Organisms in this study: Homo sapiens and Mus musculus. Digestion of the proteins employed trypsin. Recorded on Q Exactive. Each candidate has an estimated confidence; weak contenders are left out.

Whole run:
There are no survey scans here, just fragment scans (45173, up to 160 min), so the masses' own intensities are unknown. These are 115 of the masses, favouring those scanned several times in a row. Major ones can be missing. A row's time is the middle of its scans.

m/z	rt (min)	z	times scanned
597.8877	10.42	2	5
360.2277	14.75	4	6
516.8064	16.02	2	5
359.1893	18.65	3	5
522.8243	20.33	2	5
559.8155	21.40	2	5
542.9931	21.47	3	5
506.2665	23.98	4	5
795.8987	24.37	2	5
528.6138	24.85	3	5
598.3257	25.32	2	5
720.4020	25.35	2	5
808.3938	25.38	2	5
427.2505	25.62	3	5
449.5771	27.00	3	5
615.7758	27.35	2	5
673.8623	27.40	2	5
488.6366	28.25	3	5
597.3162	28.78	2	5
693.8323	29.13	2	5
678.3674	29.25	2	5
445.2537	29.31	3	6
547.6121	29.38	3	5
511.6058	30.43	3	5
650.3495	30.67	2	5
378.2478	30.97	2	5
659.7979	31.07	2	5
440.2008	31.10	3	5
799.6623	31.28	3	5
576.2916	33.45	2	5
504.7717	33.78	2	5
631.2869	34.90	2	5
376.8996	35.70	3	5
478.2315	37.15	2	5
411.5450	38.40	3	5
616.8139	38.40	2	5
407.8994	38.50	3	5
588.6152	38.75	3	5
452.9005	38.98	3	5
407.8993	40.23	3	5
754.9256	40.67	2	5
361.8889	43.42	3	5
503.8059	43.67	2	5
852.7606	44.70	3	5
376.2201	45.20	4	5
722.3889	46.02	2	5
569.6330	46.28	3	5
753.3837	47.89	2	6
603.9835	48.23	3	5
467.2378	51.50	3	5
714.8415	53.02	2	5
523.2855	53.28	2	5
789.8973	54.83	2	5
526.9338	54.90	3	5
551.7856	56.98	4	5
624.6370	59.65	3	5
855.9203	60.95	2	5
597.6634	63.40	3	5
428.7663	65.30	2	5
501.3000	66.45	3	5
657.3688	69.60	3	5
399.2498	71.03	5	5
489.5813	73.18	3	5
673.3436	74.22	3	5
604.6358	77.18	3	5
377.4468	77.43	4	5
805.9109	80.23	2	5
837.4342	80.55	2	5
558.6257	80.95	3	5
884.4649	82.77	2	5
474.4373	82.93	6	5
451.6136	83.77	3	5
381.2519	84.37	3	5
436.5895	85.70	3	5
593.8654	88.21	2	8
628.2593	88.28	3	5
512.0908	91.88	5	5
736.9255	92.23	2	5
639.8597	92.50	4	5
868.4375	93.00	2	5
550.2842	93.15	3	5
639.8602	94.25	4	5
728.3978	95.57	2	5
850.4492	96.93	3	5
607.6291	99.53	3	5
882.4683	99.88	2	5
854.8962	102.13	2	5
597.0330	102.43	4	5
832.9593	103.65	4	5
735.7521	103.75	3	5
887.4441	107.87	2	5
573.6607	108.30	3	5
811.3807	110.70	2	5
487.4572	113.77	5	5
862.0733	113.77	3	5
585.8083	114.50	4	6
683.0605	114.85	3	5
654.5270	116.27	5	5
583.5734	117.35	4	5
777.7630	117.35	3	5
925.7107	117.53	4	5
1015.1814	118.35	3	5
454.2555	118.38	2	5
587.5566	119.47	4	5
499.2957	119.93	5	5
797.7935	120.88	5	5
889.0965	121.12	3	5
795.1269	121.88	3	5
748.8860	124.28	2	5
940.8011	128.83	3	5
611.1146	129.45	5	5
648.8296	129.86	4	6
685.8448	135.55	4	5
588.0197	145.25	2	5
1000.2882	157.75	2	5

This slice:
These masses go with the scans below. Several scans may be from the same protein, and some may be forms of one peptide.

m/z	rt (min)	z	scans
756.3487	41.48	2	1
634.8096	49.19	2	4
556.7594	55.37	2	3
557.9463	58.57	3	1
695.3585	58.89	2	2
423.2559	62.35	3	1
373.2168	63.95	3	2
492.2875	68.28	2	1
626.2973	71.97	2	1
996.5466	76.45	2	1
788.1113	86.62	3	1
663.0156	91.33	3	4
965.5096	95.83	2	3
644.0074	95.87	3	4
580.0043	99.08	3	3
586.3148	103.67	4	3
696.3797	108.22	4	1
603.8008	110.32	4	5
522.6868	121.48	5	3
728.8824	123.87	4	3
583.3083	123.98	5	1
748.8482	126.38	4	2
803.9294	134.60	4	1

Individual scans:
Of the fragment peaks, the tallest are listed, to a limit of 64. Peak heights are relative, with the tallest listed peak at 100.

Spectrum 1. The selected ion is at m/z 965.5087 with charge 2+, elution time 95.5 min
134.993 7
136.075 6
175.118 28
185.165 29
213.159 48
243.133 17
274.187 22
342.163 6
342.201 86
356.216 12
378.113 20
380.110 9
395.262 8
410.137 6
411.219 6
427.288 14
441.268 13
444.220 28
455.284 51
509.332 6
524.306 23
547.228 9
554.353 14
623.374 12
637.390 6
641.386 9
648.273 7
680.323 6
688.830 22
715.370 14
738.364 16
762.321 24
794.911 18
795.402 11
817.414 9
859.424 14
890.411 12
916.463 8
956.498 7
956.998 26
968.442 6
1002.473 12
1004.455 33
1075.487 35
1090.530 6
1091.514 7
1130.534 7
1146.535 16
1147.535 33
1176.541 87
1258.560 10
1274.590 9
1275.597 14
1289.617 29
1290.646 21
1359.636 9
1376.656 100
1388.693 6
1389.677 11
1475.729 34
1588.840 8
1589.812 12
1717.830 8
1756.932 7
Ions assigned:
* 175.118 = y1 +R
* 444.220 = y4 +PGD
* 547.228 = y5 +C
* 648.273 = y6 +T
* 762.321 = y7 +N
* 890.411 = y8 +K
* 1004.455 = y9 +N
* 1075.487 = y10 +A
* 1176.541 = y11 +T
* 1289.617 = y12 +I
* 1376.656 = y13 +S
* 688.830 = y13^2
* 1475.729 = y14 +V
* 738.364 = y14^2
* 794.911 = y15^2 +L
* 1717.830 = y16 +E
* 859.424 = y16^2
* 213.159 = b2 +VL
* 342.201 = b3 +E
* 455.284 = b4 +L
* 554.353 = b5 +V
* 641.386 = b6 +S
* 1359.636 = y13-17
* 680.323 = y13-17^2
* 623.374 = b6-18
* 185.165 = a2
* 427.288 = a4
* 956.498 = parent-18^2
* 956.998 = parent-17^2
* 243.133 = int LE
* 356.216 = int LEL
Likeliest peptide: VLELVSITANKNTCPGDR [confident]

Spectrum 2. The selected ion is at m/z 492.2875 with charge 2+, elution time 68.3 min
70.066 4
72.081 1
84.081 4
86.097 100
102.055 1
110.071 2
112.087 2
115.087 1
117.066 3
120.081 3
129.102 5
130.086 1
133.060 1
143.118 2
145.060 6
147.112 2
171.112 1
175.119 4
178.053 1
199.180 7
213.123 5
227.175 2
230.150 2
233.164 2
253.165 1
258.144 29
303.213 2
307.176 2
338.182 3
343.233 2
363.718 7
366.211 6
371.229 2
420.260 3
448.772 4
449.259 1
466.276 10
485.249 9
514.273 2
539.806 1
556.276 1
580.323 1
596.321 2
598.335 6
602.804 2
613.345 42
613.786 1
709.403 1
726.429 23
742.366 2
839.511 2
Ions assigned:
* 147.112 = y1 +K
* 303.213 = y2 +R
* 466.276 = y3 +Y
* 613.345 = y4 +F
* 307.176 = y4^2
* 726.429 = y5 +I
* 363.718 = y5^2
* 839.511 = y6 +L
* 420.260 = y6^2
* 448.772 = y7^2 +G
* 145.060 = b2 +SG
* 258.144 = b3 +L
* 371.229 = b4 +I
* 129.102 = y1-18
* 130.086 = y1-17
* 596.321 = y4-17
* 709.403 = y5-17
* 117.066 = a2
* 230.150 = a3
* 343.233 = a4
* 143.118 = int GL-28
* 171.112 = int GL
* 199.180 = int LI-28
* 227.175 = int LI
* 580.323 = int IFYR
* 84.081 = immonium K-17
* 86.097 = immonium L/I
* 112.087 = immonium R-17
* 120.081 = immonium F
Likeliest peptide: SGLIFYRK [confident]

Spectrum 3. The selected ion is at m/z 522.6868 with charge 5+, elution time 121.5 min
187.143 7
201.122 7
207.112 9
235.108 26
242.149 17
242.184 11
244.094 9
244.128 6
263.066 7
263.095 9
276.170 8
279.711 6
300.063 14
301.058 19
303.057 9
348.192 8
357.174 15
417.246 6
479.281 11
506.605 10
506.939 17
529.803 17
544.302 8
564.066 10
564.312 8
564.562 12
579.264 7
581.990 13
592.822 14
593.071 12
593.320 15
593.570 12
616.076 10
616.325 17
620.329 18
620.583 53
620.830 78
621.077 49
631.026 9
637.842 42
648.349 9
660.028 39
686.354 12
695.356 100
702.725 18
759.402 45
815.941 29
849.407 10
Ions assigned:
* 479.281 = y8^2
* 529.803 = y9^2 +T
* 637.842 = y11^2 +SE
* 695.356 = y12^2 +D
* 759.402 = y13^2 +K
* 506.605 = y13^3
* 815.941 = y14^2 +L
* 544.302 = y14^3
* 581.990 = y15^3 +L
* 660.028 = y17^3 +SF
* 702.725 = y18^3 +K
* 242.149 = b2 +LQ
* 357.174 = b3 +D
* 686.354 = y12-18^2
* 849.407 = b7-17
* 207.112 = int SF-28
* 235.108 = int SF
* 242.184 = int LK
* 244.094 = int QD
* 244.128 = int KD
* 276.170 = int FK
* 348.192 = int SFL
* 506.939 = y13^3 iso1
Likeliest peptide: LQDFKSFLLKDSETSQRLANLR [confident]

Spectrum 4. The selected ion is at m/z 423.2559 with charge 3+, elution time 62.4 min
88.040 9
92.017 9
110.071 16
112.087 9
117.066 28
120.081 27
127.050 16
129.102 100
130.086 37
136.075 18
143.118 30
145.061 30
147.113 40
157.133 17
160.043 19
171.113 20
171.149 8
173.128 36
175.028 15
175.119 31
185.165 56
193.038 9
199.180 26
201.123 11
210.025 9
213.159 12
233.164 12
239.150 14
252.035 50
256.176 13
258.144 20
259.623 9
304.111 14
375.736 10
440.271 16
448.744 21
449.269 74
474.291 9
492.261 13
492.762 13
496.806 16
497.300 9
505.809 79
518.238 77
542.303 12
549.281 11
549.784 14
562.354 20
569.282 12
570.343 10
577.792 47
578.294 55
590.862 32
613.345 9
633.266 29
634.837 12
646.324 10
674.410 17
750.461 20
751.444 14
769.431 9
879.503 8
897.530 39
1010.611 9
Compared with scan 2, the neutral mass is about 284.19 Da heavier. Recurring here: that scan's b2, b3 and y1. Moved by the same mass, divided by the ion's charge: that scan's y3 to 750.461 (y6 here), y4 to 897.530 (y7 here), y4^2 to 449.269 (y7^2 here), y5 to 1010.611 (y8 here), y5^2 to 505.809 (y8^2 here).
Ions assigned:
* 147.113 = y1 +K
* 750.461 = y6
* 375.736 = y6^2
* 897.530 = y7 +F
* 449.269 = y7^2
* 1010.611 = y8 +I
* 505.809 = y8^2
* 562.354 = y9^2 +L
* 590.862 = y10^2 +G
* 145.061 = b2 +SG
* 258.144 = b3 +L
* 129.102 = y1-18
* 130.086 = y1-17
* 497.300 = y8-17^2
* 127.050 = b2-18
* 117.066 = a2
* 112.087 = immonium R-17
* 120.081 = immonium F
* 136.075 = immonium Y
Likeliest peptide: SGLIFYRKGVK [confident]

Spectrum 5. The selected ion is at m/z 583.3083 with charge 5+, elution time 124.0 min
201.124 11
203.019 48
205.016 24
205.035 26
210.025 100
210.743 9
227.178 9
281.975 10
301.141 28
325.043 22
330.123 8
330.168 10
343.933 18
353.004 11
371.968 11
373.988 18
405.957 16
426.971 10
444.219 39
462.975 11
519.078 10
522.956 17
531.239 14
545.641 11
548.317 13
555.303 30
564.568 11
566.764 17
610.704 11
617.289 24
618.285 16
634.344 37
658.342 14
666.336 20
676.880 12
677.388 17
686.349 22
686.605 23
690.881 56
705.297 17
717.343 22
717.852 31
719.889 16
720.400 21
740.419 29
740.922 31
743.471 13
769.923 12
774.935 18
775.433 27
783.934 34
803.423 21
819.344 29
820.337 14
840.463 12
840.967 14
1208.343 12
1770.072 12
Ions assigned:
* 444.219 = y4
* 705.297 = y6 +TC[Carbamidomethyl]
* 819.344 = y7 +N
* 531.239 = y9^2 +NK
* 566.764 = y10^2 +A
* 617.289 = y11^2 +T
* 717.343 = y13^2 +SI
* 634.344 = b12^2
* 690.881 = b13^2 +L
* 740.419 = b14^2 +V
* 783.934 = b15^2 +S
* 522.956 = b15^3
* 840.463 = b16^2 +I
* 774.935 = b15-18^2
* 775.433 = b15-17^2
* 740.922 = b14^2 iso1
* 840.967 = b16^2 iso1
Likeliest peptide: GLDGARAERVLELVSITANKNTC[Carbamidomethyl]PGDR [probable]

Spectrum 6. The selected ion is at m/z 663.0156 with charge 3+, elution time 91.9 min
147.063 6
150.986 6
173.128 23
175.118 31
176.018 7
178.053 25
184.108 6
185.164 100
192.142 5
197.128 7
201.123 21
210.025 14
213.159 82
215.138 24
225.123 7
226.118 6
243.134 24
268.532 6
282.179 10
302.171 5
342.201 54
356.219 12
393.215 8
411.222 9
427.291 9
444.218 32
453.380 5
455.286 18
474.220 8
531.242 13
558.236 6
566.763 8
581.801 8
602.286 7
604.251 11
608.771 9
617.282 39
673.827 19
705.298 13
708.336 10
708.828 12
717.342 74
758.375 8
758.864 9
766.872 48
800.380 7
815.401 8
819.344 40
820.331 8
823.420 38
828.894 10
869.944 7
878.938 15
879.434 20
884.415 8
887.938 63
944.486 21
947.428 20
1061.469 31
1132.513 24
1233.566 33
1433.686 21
Compared with scan 1, this peptide measures about 57.02 Da heavier. Recurring here: that scan's b2, b3, b4, y1 and y4. Shifted by that mass: scan 1's y5 to 604.251, y6 to 705.298, y7 to 819.344, y8 to 947.428, y9 to 1061.469.
Ions assigned:
* 175.118 = y1 +R
* 444.218 = y4 +PGD
* 604.251 = y5 +C[Carbamidomethyl]
* 705.298 = y6 +T
* 819.344 = y7 +N
* 947.428 = y8 +K
* 474.220 = y8^2
* 1061.469 = y9 +N
* 531.242 = y9^2
* 1132.513 = y10 +A
* 566.763 = y10^2
* 1233.566 = y11 +T
* 617.282 = y11^2
* 673.827 = y12^2 +I
* 1433.686 = y13 +S
* 717.342 = y13^2
* 766.872 = y14^2 +V
* 823.420 = y15^2 +L
* 887.938 = y16^2 +E
* 944.486 = y17^2 +L
* 213.159 = b2 +VL
* 342.201 = b3 +E
* 455.286 = b4 +L
* 608.771 = y11-17^2
* 708.336 = y13-18^2
* 708.828 = y13-17^2
* 878.938 = y16-18^2
* 879.434 = y16-17^2
* 185.164 = a2
* 427.291 = a4
* 173.128 = int SI-28
* 197.128 = int IT-18
* 201.123 = int SI
* 215.138 = int IT
* 225.123 = int LE-18
* 243.134 = int LE
* 302.171 = int SIT
* 356.219 = int LEL
Likeliest peptide: VLELVSITANKNTC[Carbamidomethyl]PGDR [confident]

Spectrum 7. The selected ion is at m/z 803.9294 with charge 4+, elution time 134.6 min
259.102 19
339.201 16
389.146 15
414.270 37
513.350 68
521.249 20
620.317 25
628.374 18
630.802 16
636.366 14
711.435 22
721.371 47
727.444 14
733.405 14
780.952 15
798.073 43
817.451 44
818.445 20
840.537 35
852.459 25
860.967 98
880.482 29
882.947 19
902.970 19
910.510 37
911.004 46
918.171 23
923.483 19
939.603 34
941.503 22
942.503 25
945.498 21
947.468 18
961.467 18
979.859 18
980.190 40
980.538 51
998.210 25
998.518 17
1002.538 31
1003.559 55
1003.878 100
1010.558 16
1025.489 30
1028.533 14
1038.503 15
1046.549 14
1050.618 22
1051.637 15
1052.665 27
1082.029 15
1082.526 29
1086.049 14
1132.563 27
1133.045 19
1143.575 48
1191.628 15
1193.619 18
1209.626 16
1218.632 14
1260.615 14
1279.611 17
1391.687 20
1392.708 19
Ions assigned:
* 513.350 = y4
* 628.374 = y5 +D
* 727.444 = y6 +V
* 840.537 = y7 +L
* 939.603 = y8 +V
* 1052.665 = y9 +L
* 817.451 = y15^2
* 860.967 = y16^2 +S
* 910.510 = y17^2 +V
* 1010.558 = y19^2 +SL
* 979.859 = y27^3
* 389.146 = b4
* 1391.687 = b13
* 852.459 = y16-17^2
* 1260.615 = b12-18
* 630.802 = b12-18^2
* 911.004 = y17^2 iso1
* 980.190 = y27^3 iso1
Likeliest peptide: AMADALLERGYSLVSGGTDNHLVLVDLRPK picked at isotope +2 [probable]

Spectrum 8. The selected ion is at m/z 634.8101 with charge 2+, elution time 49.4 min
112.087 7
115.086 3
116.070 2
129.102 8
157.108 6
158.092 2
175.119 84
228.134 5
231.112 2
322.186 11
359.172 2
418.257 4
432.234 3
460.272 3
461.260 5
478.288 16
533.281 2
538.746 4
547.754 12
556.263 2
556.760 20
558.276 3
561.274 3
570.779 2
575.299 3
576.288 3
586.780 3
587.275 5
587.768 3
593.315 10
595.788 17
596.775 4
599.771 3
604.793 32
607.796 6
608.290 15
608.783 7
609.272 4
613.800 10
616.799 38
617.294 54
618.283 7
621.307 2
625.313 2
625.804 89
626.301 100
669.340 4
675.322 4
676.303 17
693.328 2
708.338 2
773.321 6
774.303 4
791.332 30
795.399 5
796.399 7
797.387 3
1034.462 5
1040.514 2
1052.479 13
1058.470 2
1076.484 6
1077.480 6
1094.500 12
Ions assigned:
* 175.119 = y1 +R
* 478.288 = y3 +FR
* 593.315 = y4 +D
* 708.338 = y5 +D
* 570.779 = y8^2 +FRE
* 432.234 = b3 +QFR
* 561.274 = b4 +E
* 676.303 = b5 +D
* 791.332 = b6 +D
* 1094.500 = b8 +FR
* 547.754 = b8^2
* 157.108 = y1-18
* 158.092 = y1-17
* 461.260 = y3-17
* 575.299 = y4-18
* 576.288 = y4-17
* 773.321 = b6-18
* 774.303 = b6-17
* 1076.484 = b8-18
* 1077.480 = b8-17
* 538.746 = b8-18^2
* 533.281 = a4
* 625.804 = parent-18^2
* 626.301 = parent-17^2
* 112.087 = immonium R-17
Likeliest peptide: QFREDDFRR [confident]

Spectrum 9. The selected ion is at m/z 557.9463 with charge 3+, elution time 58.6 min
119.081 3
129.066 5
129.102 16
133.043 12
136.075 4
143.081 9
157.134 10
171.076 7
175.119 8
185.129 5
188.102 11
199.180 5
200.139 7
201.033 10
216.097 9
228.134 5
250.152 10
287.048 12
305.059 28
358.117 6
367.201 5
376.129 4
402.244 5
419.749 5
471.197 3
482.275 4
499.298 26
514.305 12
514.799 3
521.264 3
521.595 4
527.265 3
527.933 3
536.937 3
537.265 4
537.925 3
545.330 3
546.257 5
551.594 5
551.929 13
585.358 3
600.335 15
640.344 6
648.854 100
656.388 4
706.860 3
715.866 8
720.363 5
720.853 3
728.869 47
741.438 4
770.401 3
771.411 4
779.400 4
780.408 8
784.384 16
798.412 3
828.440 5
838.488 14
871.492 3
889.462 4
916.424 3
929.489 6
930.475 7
Ions assigned:
* 175.119 = y1 +R
* 402.244 = y4 +GGL
* 499.298 = y5 +P
* 250.152 = y5^2
* 600.335 = y6 +T
* 871.492 = y9 +SAI
* 514.305 = y10^2 +R
* 648.854 = y13^2 +PGD
* 728.869 = y14^2 +C[Carbamidomethyl]
* 779.400 = y15^2 +T
* 216.097 = b2 +NT
* 376.129 = b3 +C[Carbamidomethyl]
* 482.275 = y5-17
* 640.344 = y13-17^2
* 720.363 = y14-17^2
* 358.117 = b3-18
* 471.197 = b9-18^2
* 188.102 = a2
* 157.134 = int AI-28
* 185.129 = int AI
* 228.134 = int GGL
* 133.043 = immonium C(cam)
Likeliest peptide: NTC[Carbamidomethyl]PGDRSAITPGGLR [confident]

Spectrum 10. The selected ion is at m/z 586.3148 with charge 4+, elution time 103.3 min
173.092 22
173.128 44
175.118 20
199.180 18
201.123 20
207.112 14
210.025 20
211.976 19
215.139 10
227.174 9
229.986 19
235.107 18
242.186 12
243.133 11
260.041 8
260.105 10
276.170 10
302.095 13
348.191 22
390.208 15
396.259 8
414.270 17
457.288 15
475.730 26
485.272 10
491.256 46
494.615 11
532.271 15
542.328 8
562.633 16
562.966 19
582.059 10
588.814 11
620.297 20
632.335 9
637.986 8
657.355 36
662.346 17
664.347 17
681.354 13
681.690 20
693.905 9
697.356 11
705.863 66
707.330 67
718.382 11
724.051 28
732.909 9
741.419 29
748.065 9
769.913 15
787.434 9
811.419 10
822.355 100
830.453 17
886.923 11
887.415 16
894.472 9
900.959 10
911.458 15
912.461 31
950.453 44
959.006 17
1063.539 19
Ions assigned:
* 175.118 = y1 +R
* 390.208 = y3 +SQ
* 491.256 = y4 +T
* 620.297 = y5 +E
* 707.330 = y6 +S
* 822.355 = y7 +D
* 950.453 = y8 +K
* 475.730 = y8^2
* 1063.539 = y9 +L
* 532.271 = y9^2
* 588.814 = y10^2 +L
* 662.346 = y11^2 +F
* 705.863 = y12^2 +S
* 769.913 = y13^2 +K
* 562.633 = y14^3 +F
* 900.959 = y15^2 +D
* 681.354 = y17^3 +LQ
* 724.051 = y18^3 +K
* 173.092 = b2 +TA
* 414.270 = b4 +KL
* 542.328 = b5 +Q
* 657.355 = b6 +D
* 697.356 = y12-17^2
* 396.259 = b4-18
* 582.059 = parent-17^4
* 199.180 = int LL-28
* 207.112 = int SF-28
* 227.174 = int LL
* 235.107 = int SF
* 242.186 = int KL
* 276.170 = int FK
* 348.191 = int SFL
* 485.272 = int KLQD
* 562.966 = y14^3 iso1
* 681.690 = y17^3 iso1
Likeliest peptide: TAKLQDFKSFLLKDSETSQR [confident]

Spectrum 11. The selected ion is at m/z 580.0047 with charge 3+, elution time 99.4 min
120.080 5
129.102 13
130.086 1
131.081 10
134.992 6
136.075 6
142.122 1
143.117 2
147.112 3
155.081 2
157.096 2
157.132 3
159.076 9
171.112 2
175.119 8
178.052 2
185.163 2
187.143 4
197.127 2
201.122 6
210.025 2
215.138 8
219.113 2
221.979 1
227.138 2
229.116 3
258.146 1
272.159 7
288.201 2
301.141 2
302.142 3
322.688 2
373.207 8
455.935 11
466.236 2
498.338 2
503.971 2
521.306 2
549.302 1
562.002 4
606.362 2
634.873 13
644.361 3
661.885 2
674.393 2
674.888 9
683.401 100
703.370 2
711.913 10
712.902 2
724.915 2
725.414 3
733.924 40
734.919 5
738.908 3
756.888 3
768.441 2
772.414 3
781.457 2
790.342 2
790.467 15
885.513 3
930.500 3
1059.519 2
Ions assigned:
* 175.119 = y1 +R
* 322.688 = y6^2
* 885.513 = y9 +LGA
* 521.306 = y10^2 +R
* 606.362 = y12^2 +GL
* 634.873 = y13^2 +G
* 683.401 = y14^2 +P
* 733.924 = y15^2 +T
* 790.467 = y16^2 +I
* 159.076 = b2 +SA
* 272.159 = b3 +I
* 373.207 = b4 +T
* 674.393 = y14-18^2
* 674.888 = y14-17^2
* 724.915 = y15-18^2
* 725.414 = y15-17^2
* 781.457 = y16-18^2
* 131.081 = a2
* 143.117 = int GL-28
* 155.081 = int PG
* 171.112 = int GL
* 187.143 = int IT-28
* 197.127 = int IT-18
* 215.138 = int IT
Likeliest peptide: SAITPGGLRLGAPALTSR [confident]

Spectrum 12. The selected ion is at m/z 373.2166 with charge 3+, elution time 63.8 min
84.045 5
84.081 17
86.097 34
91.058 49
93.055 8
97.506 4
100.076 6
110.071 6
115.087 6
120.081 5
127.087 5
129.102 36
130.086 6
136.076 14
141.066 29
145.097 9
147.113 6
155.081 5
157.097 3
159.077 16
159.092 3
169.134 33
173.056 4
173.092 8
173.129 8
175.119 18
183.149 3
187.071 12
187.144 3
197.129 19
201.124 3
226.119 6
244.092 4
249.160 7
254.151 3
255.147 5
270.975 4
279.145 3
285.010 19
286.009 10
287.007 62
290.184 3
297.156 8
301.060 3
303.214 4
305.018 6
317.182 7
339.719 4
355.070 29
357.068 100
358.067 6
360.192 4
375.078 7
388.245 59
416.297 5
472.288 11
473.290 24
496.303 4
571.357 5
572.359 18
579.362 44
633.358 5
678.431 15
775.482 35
Ions assigned:
* 175.119 = y1 +R
* 303.214 = y2 +K
* 416.297 = y3 +L
* 579.362 = y4 +Y
* 290.184 = y4^2
* 678.431 = y5 +V
* 339.719 = y5^2
* 775.482 = y6 +P
* 388.245 = y6^2
* 187.071 = b2 +AD
* 244.092 = b3 +G
* 159.077 = a2
* 254.151 = int GVP
* 360.192 = int PVY
* 84.081 = immonium K-17
* 86.097 = immonium L/I
* 136.076 = immonium Y
Likeliest peptide: ADGVPVYLKR [confident]

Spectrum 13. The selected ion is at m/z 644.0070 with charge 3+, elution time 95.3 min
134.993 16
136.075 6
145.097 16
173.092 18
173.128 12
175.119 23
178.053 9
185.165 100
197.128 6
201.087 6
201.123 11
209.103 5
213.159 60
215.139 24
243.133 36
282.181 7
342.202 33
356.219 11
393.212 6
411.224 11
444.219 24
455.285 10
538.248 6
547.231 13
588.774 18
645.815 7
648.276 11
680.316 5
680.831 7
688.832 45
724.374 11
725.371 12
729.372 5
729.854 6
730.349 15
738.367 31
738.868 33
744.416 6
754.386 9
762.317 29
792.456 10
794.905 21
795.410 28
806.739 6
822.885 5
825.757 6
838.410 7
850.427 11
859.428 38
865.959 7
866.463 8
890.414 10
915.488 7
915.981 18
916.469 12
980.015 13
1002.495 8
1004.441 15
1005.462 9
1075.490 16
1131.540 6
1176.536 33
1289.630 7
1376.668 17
The same neutral mass as scan 1, in a different charge state and at about the same time. Shared peaks include scan 1's y10, y11, y12, y13, y13^2, y14^2, y15^2 and y16^2.
Ions assigned:
* 175.119 = y1 +R
* 444.219 = y4 +PGD
* 547.231 = y5 +C
* 648.276 = y6 +T
* 762.317 = y7 +N
* 890.414 = y8 +K
* 1075.490 = y10 +AN
* 538.248 = y10^2
* 1176.536 = y11 +T
* 588.774 = y11^2
* 1289.630 = y12 +I
* 1376.668 = y13 +S
* 688.832 = y13^2
* 738.367 = y14^2 +V
* 794.905 = y15^2 +L
* 859.428 = y16^2 +E
* 915.981 = y17^2 +L
* 213.159 = b2 +VL
* 342.202 = b3 +E
* 455.285 = b4 +L
* 680.316 = y13-17^2
* 729.854 = y14-17^2
* 850.427 = y16-18^2
* 185.165 = a2
* 145.097 = int TA-28
* 173.092 = int TA
* 173.128 = int SI-28
* 197.128 = int IT-18
* 201.123 = int SI
* 215.139 = int IT
* 243.133 = int LE
* 356.219 = int LEL
* 738.868 = y14^2 iso1
* 795.410 = y15^2 iso1
Likeliest peptide: VLELVSITANKNTCPGDR [confident]

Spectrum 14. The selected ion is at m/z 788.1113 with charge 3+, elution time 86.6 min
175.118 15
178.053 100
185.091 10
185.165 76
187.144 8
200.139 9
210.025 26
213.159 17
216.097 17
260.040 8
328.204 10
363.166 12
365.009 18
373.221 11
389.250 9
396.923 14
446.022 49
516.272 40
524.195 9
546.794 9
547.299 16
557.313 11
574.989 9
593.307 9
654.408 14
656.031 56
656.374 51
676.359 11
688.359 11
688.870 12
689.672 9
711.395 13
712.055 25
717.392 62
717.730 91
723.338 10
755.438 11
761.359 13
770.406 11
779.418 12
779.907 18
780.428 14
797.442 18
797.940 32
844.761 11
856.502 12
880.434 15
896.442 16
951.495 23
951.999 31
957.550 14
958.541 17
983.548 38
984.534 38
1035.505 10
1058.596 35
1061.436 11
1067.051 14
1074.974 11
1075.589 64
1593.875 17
Ions assigned:
* 175.118 = y1 +R
* 389.250 = y3 +TL
* 654.408 = y5 +HK
* 856.502 = y7 +TT
* 957.550 = y8 +T
* 1058.596 = y9 +T
* 1593.875 = y14
* 797.442 = y14^2
* 983.548 = y17^2 +PFK
* 1075.589 = y19^2 +PS
* 717.392 = y19^3
* 213.159 = b2 +VI
* 546.794 = b10^2
* 185.165 = a2
* 373.221 = int PFK
* 557.313 = int PSPFK
* 717.730 = y19^3 iso1
* 797.940 = y14^2 iso1
Likeliest peptide: VIPSPFKHADIVTTTTHKTLR [confident]

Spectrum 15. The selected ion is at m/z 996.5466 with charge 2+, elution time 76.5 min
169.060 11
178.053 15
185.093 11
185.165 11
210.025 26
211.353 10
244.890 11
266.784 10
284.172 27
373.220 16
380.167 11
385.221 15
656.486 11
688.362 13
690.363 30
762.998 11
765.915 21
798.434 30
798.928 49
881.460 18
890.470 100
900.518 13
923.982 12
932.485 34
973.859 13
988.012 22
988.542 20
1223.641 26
Compared with scan 14, this peptide measures about 370.23 Da lighter. Moved by the same mass, divided by the ion's charge: that scan's y5 to 284.172 (y2 here), y9 to 688.362 (y6 here), y14 to 1223.641 (y11 here), y17^2 to 798.434 (y14^2 here), y19^2 to 890.470 (y16^2 here).
Ions assigned:
* 284.172 = y2 +HK
* 385.221 = y3 +T
* 688.362 = y6 +TTT
* 900.518 = y8 +IV
* 1223.641 = y11 +HAD
* 798.434 = y14^2 +PFK
* 890.470 = y16^2 +PS
* 185.165 = a2
* 185.093 = int PS
* 798.928 = y14^2 iso1
Likeliest peptide: VIPSPFKHADIVTTTTHK [probable]

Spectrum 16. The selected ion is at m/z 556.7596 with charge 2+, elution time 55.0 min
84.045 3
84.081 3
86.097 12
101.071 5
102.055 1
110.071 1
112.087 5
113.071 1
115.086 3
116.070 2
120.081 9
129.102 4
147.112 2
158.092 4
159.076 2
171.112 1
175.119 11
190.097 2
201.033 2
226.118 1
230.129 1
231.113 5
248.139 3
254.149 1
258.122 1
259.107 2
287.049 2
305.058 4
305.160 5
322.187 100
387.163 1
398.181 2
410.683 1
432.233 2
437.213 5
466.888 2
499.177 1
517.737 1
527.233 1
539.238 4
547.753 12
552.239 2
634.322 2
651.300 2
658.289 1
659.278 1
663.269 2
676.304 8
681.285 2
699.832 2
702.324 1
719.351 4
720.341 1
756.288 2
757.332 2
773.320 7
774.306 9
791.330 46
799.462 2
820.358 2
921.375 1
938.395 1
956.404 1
Against scan 8, the neutral mass is about 156.10 Da lighter. The peaks in common include scan 8's b3, b5, b6 and y1. Shifted by that mass: that scan's b8 to 938.395 (b7 here), y3 to 322.187 (y2 here), y4 to 437.213 (y3 here), y5 to 552.239 (y4 here).
Ions assigned:
* 175.119 = y1 +R
* 322.187 = y2 +F
* 437.213 = y3 +D
* 552.239 = y4 +D
* 681.285 = y5 +E
* 432.233 = b3 +QFR
* 676.304 = b5 +ED
* 791.330 = b6 +D
* 938.395 = b7 +F
* 158.092 = y1-17
* 305.160 = y2-17
* 663.269 = y5-18
* 820.358 = y6-17
* 410.683 = y6-17^2
* 258.122 = b2-18
* 259.107 = b2-17
* 658.289 = b5-18
* 659.278 = b5-17
* 773.320 = b6-18
* 774.306 = b6-17
* 387.163 = b6-18^2
* 921.375 = b7-17
* 101.071 = a1
* 248.139 = a2
* 547.753 = parent-18^2
* 84.045 = immonium E-18
* 102.055 = immonium E
* 112.087 = immonium R-17
* 120.081 = immonium F
Likeliest peptide: QFREDDFR [confident]

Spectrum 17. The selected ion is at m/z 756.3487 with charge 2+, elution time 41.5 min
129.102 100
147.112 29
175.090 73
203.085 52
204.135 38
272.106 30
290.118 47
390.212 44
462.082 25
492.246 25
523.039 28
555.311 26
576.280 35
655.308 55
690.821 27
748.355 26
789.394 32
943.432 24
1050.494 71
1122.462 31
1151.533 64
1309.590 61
Ions assigned:
* 147.112 = y1 +K
* 204.135 = y2 +G
* 390.212 = y3 +W
* 789.394 = y6 +QRD
* 1050.494 = y9 +SSS
* 1151.533 = y10 +T
* 576.280 = y10^2
* 1309.590 = y12 +SA
* 655.308 = y12^2
* 690.821 = y13^2 +A
* 203.085 = b2 +MA
* 290.118 = b3 +S
* 1122.462 = b11
* 129.102 = y1-18
* 272.106 = b3-18
* 175.090 = a2
Likeliest peptide: MASATSSSQRDWGK [confident]

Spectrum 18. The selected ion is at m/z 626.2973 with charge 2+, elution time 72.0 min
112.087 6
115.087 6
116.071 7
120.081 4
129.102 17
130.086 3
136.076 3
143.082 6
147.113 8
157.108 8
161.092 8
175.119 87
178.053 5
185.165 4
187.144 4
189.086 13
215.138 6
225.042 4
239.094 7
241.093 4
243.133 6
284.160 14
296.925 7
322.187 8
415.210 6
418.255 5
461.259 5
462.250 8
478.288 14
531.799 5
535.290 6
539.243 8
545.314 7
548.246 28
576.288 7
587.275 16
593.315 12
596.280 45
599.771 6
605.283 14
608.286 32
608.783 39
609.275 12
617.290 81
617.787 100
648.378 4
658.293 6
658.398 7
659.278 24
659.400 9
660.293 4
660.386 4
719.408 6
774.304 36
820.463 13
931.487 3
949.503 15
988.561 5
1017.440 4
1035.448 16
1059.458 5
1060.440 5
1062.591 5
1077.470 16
Relative to scan 8, this peptide measures about 17.03 Da lighter. The peaks in common include that scan's y1, y3 and y4. Shifted by that mass, divided by the ion's charge: scan 8's b3 to 415.210, b5 to 659.278, b6 to 774.304, b8 to 1077.470, b8^2 to 539.243.
Ions assigned:
* 175.119 = y1 +R
* 478.288 = y3 +FR
* 593.315 = y4 +D
* 415.210 = b3 +[Gln->pyro-Glu]-QFR
* 659.278 = b5 +ED
* 774.304 = b6 +D
* 1077.470 = b8 +FR
* 539.243 = b8^2
* 157.108 = y1-18
* 461.259 = y3-17
* 576.288 = y4-17
* 1059.458 = b8-18
* 1060.440 = b8-17
* 617.290 = parent-18^2
* 617.787 = parent-17^2
* 548.246 = int FRED
* 112.087 = immonium R-17
* 120.081 = immonium F
Likeliest peptide: [Gln->pyro-Glu]-QFREDDFRR [probable]
Probable co-eluting peptide: STIETALKMEK [z=2] - y1 147.113, b2 189.086, y4 535.290, y5 648.378, y6 719.408, y7 820.463, y8 949.503, y9 1062.591

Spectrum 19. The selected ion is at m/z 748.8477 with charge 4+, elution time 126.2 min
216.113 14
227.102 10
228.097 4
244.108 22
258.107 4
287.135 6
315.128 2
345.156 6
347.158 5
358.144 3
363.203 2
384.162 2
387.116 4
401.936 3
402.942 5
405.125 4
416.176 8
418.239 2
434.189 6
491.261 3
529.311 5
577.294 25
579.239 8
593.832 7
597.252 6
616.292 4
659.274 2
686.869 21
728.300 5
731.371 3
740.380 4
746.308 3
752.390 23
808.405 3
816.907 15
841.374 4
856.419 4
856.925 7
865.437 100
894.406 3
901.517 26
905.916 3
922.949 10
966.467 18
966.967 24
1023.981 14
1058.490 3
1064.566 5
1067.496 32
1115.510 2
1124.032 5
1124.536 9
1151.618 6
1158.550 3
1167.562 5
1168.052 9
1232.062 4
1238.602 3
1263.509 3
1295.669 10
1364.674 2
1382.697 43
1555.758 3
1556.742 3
Ions assigned:
* 418.239 = y3 +KDR
* 529.311 = y8^2
* 593.832 = y9^2 +E
* 686.869 = y10^2 +W
* 752.390 = y11^2 +M
* 816.907 = y12^2 +E
* 865.437 = y13^2 +P
* 577.294 = y13^3
* 922.949 = y14^2 +D
* 966.467 = y15^2 +S
* 1023.981 = y16^2 +D
* 1067.496 = y17^2 +S
* 1124.032 = y18^2 +L
* 1167.562 = y19^2 +S
* 1232.062 = y20^2 +E
* 244.108 = b2 +GW
* 345.156 = b3 +T
* 659.274 = b6 +GQE
* 746.308 = b7 +S
* 1263.509 = b12
* 808.405 = y12-17^2
* 856.925 = y13-17^2
* 1058.490 = y17-18^2
* 1158.550 = y19-18^2
* 384.162 = b4-18
* 728.300 = b7-18
* 841.374 = b8-18
* 216.113 = a2
* 227.102 = int PE
* 258.107 = int QE
* 287.135 = int TGQ
* 315.128 = int GQE
* 358.144 = int PEM
* 405.125 = int SDSD
* 416.176 = int TGQE
* 966.967 = y15^2 iso1
* 1124.536 = y18^2 iso1
Likeliest peptide: GWTGQESLSDSDPEMWELLQREKDR [confident]

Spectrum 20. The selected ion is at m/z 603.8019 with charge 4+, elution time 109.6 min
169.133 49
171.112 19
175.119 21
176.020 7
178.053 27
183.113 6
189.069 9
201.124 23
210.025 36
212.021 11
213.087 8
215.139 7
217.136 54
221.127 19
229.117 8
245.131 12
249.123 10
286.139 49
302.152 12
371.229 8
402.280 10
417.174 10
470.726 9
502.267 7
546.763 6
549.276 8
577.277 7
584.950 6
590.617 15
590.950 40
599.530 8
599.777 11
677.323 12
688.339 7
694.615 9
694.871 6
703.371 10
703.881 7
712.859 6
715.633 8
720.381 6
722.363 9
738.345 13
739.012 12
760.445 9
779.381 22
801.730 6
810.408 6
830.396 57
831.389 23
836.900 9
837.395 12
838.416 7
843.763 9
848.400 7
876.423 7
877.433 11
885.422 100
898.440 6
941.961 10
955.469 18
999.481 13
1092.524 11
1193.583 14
Ions assigned:
* 175.119 = y1 +R
* 402.280 = y3 +VK
* 898.440 = y7
* 955.469 = y8 +G
* 1092.524 = y9 +H
* 546.763 = y9^2
* 1193.583 = y10 +T
* 722.363 = y12^2 +HL
* 779.381 = y14^2 +GG
* 836.900 = y15^2 +D
* 885.422 = y16^2 +P
* 590.617 = y16^3
* 941.961 = y17^2 +L
* 999.481 = y18^2 +D
* 245.131 = b2 +IM
* 302.152 = b3 +G
* 876.423 = y16-18^2
* 830.396 = b16-18^2
* 217.136 = a2
* 171.112 = int GL
* 189.069 = int MG
* 201.124 = int LD-28
* 213.087 = int PD
* 215.139 = int LT
* 229.117 = int LD
* 286.139 = int GLD
* 837.395 = y15^2 iso1
Likeliest peptide: IMGLDLPDGGHLTHGYMSDVKR [confident]

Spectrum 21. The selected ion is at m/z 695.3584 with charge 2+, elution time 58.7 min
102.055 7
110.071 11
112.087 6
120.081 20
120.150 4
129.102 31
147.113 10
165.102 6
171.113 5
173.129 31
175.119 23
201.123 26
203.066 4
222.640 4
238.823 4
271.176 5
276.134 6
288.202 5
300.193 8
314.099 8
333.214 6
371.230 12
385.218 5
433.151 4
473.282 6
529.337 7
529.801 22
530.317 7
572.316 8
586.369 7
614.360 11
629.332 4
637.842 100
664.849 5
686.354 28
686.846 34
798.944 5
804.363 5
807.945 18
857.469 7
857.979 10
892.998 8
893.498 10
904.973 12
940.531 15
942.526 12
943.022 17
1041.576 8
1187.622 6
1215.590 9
Ions assigned:
* 175.119 = y1 +R
* 288.202 = y2 +L
* 473.282 = y4 +AN
* 586.369 = y5 +L
* 529.801 = y9^2
* 637.842 = y11^2 +SE
* 203.066 = b2 +DS
* 433.151 = b4 +ET
* 1215.590 = b11
* 271.176 = y2-17
* 385.218 = y3-17
* 940.531 = y8-17
* 1041.576 = y9-17
* 629.332 = y11-17^2
* 314.099 = b3-18
* 686.354 = parent-18^2
* 686.846 = parent-17^2
* 102.055 = immonium E
* 112.087 = immonium R-17
Likeliest peptide: DSETSQRLANLR [confident]

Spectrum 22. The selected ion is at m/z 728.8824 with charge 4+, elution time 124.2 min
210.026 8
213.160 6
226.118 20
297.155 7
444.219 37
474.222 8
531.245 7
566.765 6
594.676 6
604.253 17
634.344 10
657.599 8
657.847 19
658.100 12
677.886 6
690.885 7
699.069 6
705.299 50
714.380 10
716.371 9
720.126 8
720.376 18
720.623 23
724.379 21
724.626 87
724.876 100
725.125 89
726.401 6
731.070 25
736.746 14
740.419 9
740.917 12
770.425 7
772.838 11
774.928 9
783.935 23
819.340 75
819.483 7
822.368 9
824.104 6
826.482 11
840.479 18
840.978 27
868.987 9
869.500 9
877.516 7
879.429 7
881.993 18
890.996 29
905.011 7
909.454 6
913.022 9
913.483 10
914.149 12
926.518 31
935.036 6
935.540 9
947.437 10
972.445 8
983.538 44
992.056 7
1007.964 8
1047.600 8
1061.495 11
Same neutral mass as scan 5, in a different charge state and at about the same time. Shared peaks include scan 5's b14^2, b15^2, b16^2, y4, y6, y7, y9^2 and y10^2.
Ions assigned:
* 444.219 = y4
* 604.253 = y5 +C[Carbamidomethyl]
* 705.299 = y6 +T
* 819.340 = y7 +N
* 947.437 = y8 +K
* 474.222 = y8^2
* 1061.495 = y9 +N
* 531.245 = y9^2
* 566.765 = y10^2 +A
* 657.599 = y24^4
* 634.344 = b12^2
* 690.885 = b13^2 +L
* 740.419 = b14^2 +V
* 783.935 = b15^2 +S
* 840.479 = b16^2 +I
* 890.996 = b17^2 +T
* 926.518 = b18^2 +A
* 983.538 = b19^2 +N
* 1047.600 = b20^2 +K
* 736.746 = b21^3 +N
* 770.425 = b22^3 +T
* 913.483 = b26^3
* 879.429 = y16-17^2
* 909.454 = b9-17
* 774.928 = b15-18^2
* 881.993 = b17-18^2
* 724.379 = parent-18^4
* 724.626 = parent-17^4
* 213.160 = int VL
* 657.847 = y24^4 iso1
* 658.100 = y24^4 iso2
* 724.876 = parent-17^4 iso1
* 725.125 = parent-17^4 iso2
* 740.917 = b14^2 iso1
* 840.978 = b16^2 iso1
Likeliest peptide: GLDGARAERVLELVSITANKNTC[Carbamidomethyl]PGDR [confident]

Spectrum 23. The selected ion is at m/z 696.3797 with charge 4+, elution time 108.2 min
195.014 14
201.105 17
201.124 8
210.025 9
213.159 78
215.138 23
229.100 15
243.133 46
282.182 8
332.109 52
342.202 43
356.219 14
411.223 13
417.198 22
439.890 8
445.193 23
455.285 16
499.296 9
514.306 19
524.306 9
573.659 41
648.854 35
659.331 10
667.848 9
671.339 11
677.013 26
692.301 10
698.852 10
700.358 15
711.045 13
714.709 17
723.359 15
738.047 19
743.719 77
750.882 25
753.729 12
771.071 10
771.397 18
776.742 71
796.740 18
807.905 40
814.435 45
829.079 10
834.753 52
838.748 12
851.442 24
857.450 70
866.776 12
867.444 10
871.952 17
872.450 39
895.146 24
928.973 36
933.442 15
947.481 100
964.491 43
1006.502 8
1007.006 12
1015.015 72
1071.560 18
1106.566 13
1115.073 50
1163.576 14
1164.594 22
Compared with scan 6, this peptide measures about 795.46 Da heavier. Recurring here: that scan's b2, b3 and b4. Shifted by that mass, divided by the ion's charge: scan 6's y8^2 to 871.952 (y17^2 here), y9^2 to 928.973 (y18^2 here), y10^2 to 964.491 (y19^2 here), y11^2 to 1015.015 (y20^2 here), y12^2 to 1071.560 (y21^2 here).
Ions assigned:
* 499.296 = y5
* 514.306 = y10^2
* 648.854 = y13^2 +PGD
* 700.358 = y14^2 +C
* 750.882 = y15^2 +T
* 807.905 = y16^2 +N
* 871.952 = y17^2 +K
* 928.973 = y18^2 +N
* 964.491 = y19^2 +A
* 1015.015 = y20^2 +T
* 677.013 = y20^3
* 1071.560 = y21^2 +I
* 714.709 = y21^3
* 1115.073 = y22^2 +S
* 743.719 = y22^3
* 776.742 = y23^3 +V
* 814.435 = y24^3 +L
* 857.450 = y25^3 +E
* 895.146 = y26^3 +L
* 213.159 = b2 +VL
* 342.202 = b3 +E
* 455.285 = b4 +L
* 1006.502 = y20-17^2
* 1106.566 = y22-17^2
* 201.124 = int SI
* 215.138 = int IT
* 243.133 = int LE
* 356.219 = int LEL
* 1007.006 = y20-17^2 iso1
Likeliest peptide: VLELVSITANKNTCPGDRSAITPGGLR [confident]

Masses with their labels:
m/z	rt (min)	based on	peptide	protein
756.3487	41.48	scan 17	MASATSSSQRDWGK	UHRF1
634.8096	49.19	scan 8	QFREDDFRR	SHMT2
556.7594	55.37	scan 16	QFREDDFR	SHMT2
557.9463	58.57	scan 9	NTC[Carbamidomethyl]PGDRSAITPGGLR	SHMT2
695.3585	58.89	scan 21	DSETSQRLANLR	SHMT2
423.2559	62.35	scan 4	SGLIFYRKGVK	SHMT2
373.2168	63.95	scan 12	ADGVPVYLKR	COX7A2L
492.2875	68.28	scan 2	SGLIFYRK	SHMT2
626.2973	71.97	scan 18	[Gln->pyro-Glu]-QFREDDFRR	SHMT2
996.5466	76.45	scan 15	VIPSPFKHADIVTTTTHK	SHMT2
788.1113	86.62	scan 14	VIPSPFKHADIVTTTTHKTLR	SHMT2
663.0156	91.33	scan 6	VLELVSITANKNTC[Carbamidomethyl]PGDR	SHMT2
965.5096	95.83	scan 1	VLELVSITANKNTCPGDR	SHMT2
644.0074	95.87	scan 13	VLELVSITANKNTCPGDR	SHMT2
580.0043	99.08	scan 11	SAITPGGLRLGAPALTSR	SHMT2
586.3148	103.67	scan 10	TAKLQDFKSFLLKDSETSQR	SHMT2
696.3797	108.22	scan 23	VLELVSITANKNTCPGDRSAITPGGLR	SHMT2
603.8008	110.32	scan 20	IMGLDLPDGGHLTHGYMSDVKR	SHMT2
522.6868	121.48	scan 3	LQDFKSFLLKDSETSQRLANLR	SHMT2
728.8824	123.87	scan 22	GLDGARAERVLELVSITANKNTC[Carbamidomethyl]PGDR	SHMT2
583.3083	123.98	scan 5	GLDGARAERVLELVSITANKNTC[Carbamidomethyl]PGDR	SHMT2
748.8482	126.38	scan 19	GWTGQESLSDSDPEMWELLQREKDR	SHMT2
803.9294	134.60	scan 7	AMADALLERGYSLVSGGTDNHLVLVDLRPK picked at isotope +2	SHMT2

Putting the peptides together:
- Scans 1, 2, 3, 4, 5, 6, 7, 8, 9, 10, 11, 13, 14, 15, 16, 18, 19, 20, 21, 22 and 23: 17 peptides of Serine hydroxymethyltransferase, mitochondrial (SHMT2, P34897). These scans cover residues 42-66, 161-182, 263-283, 287-297, 360-443 and 462-486 of its 504 residues.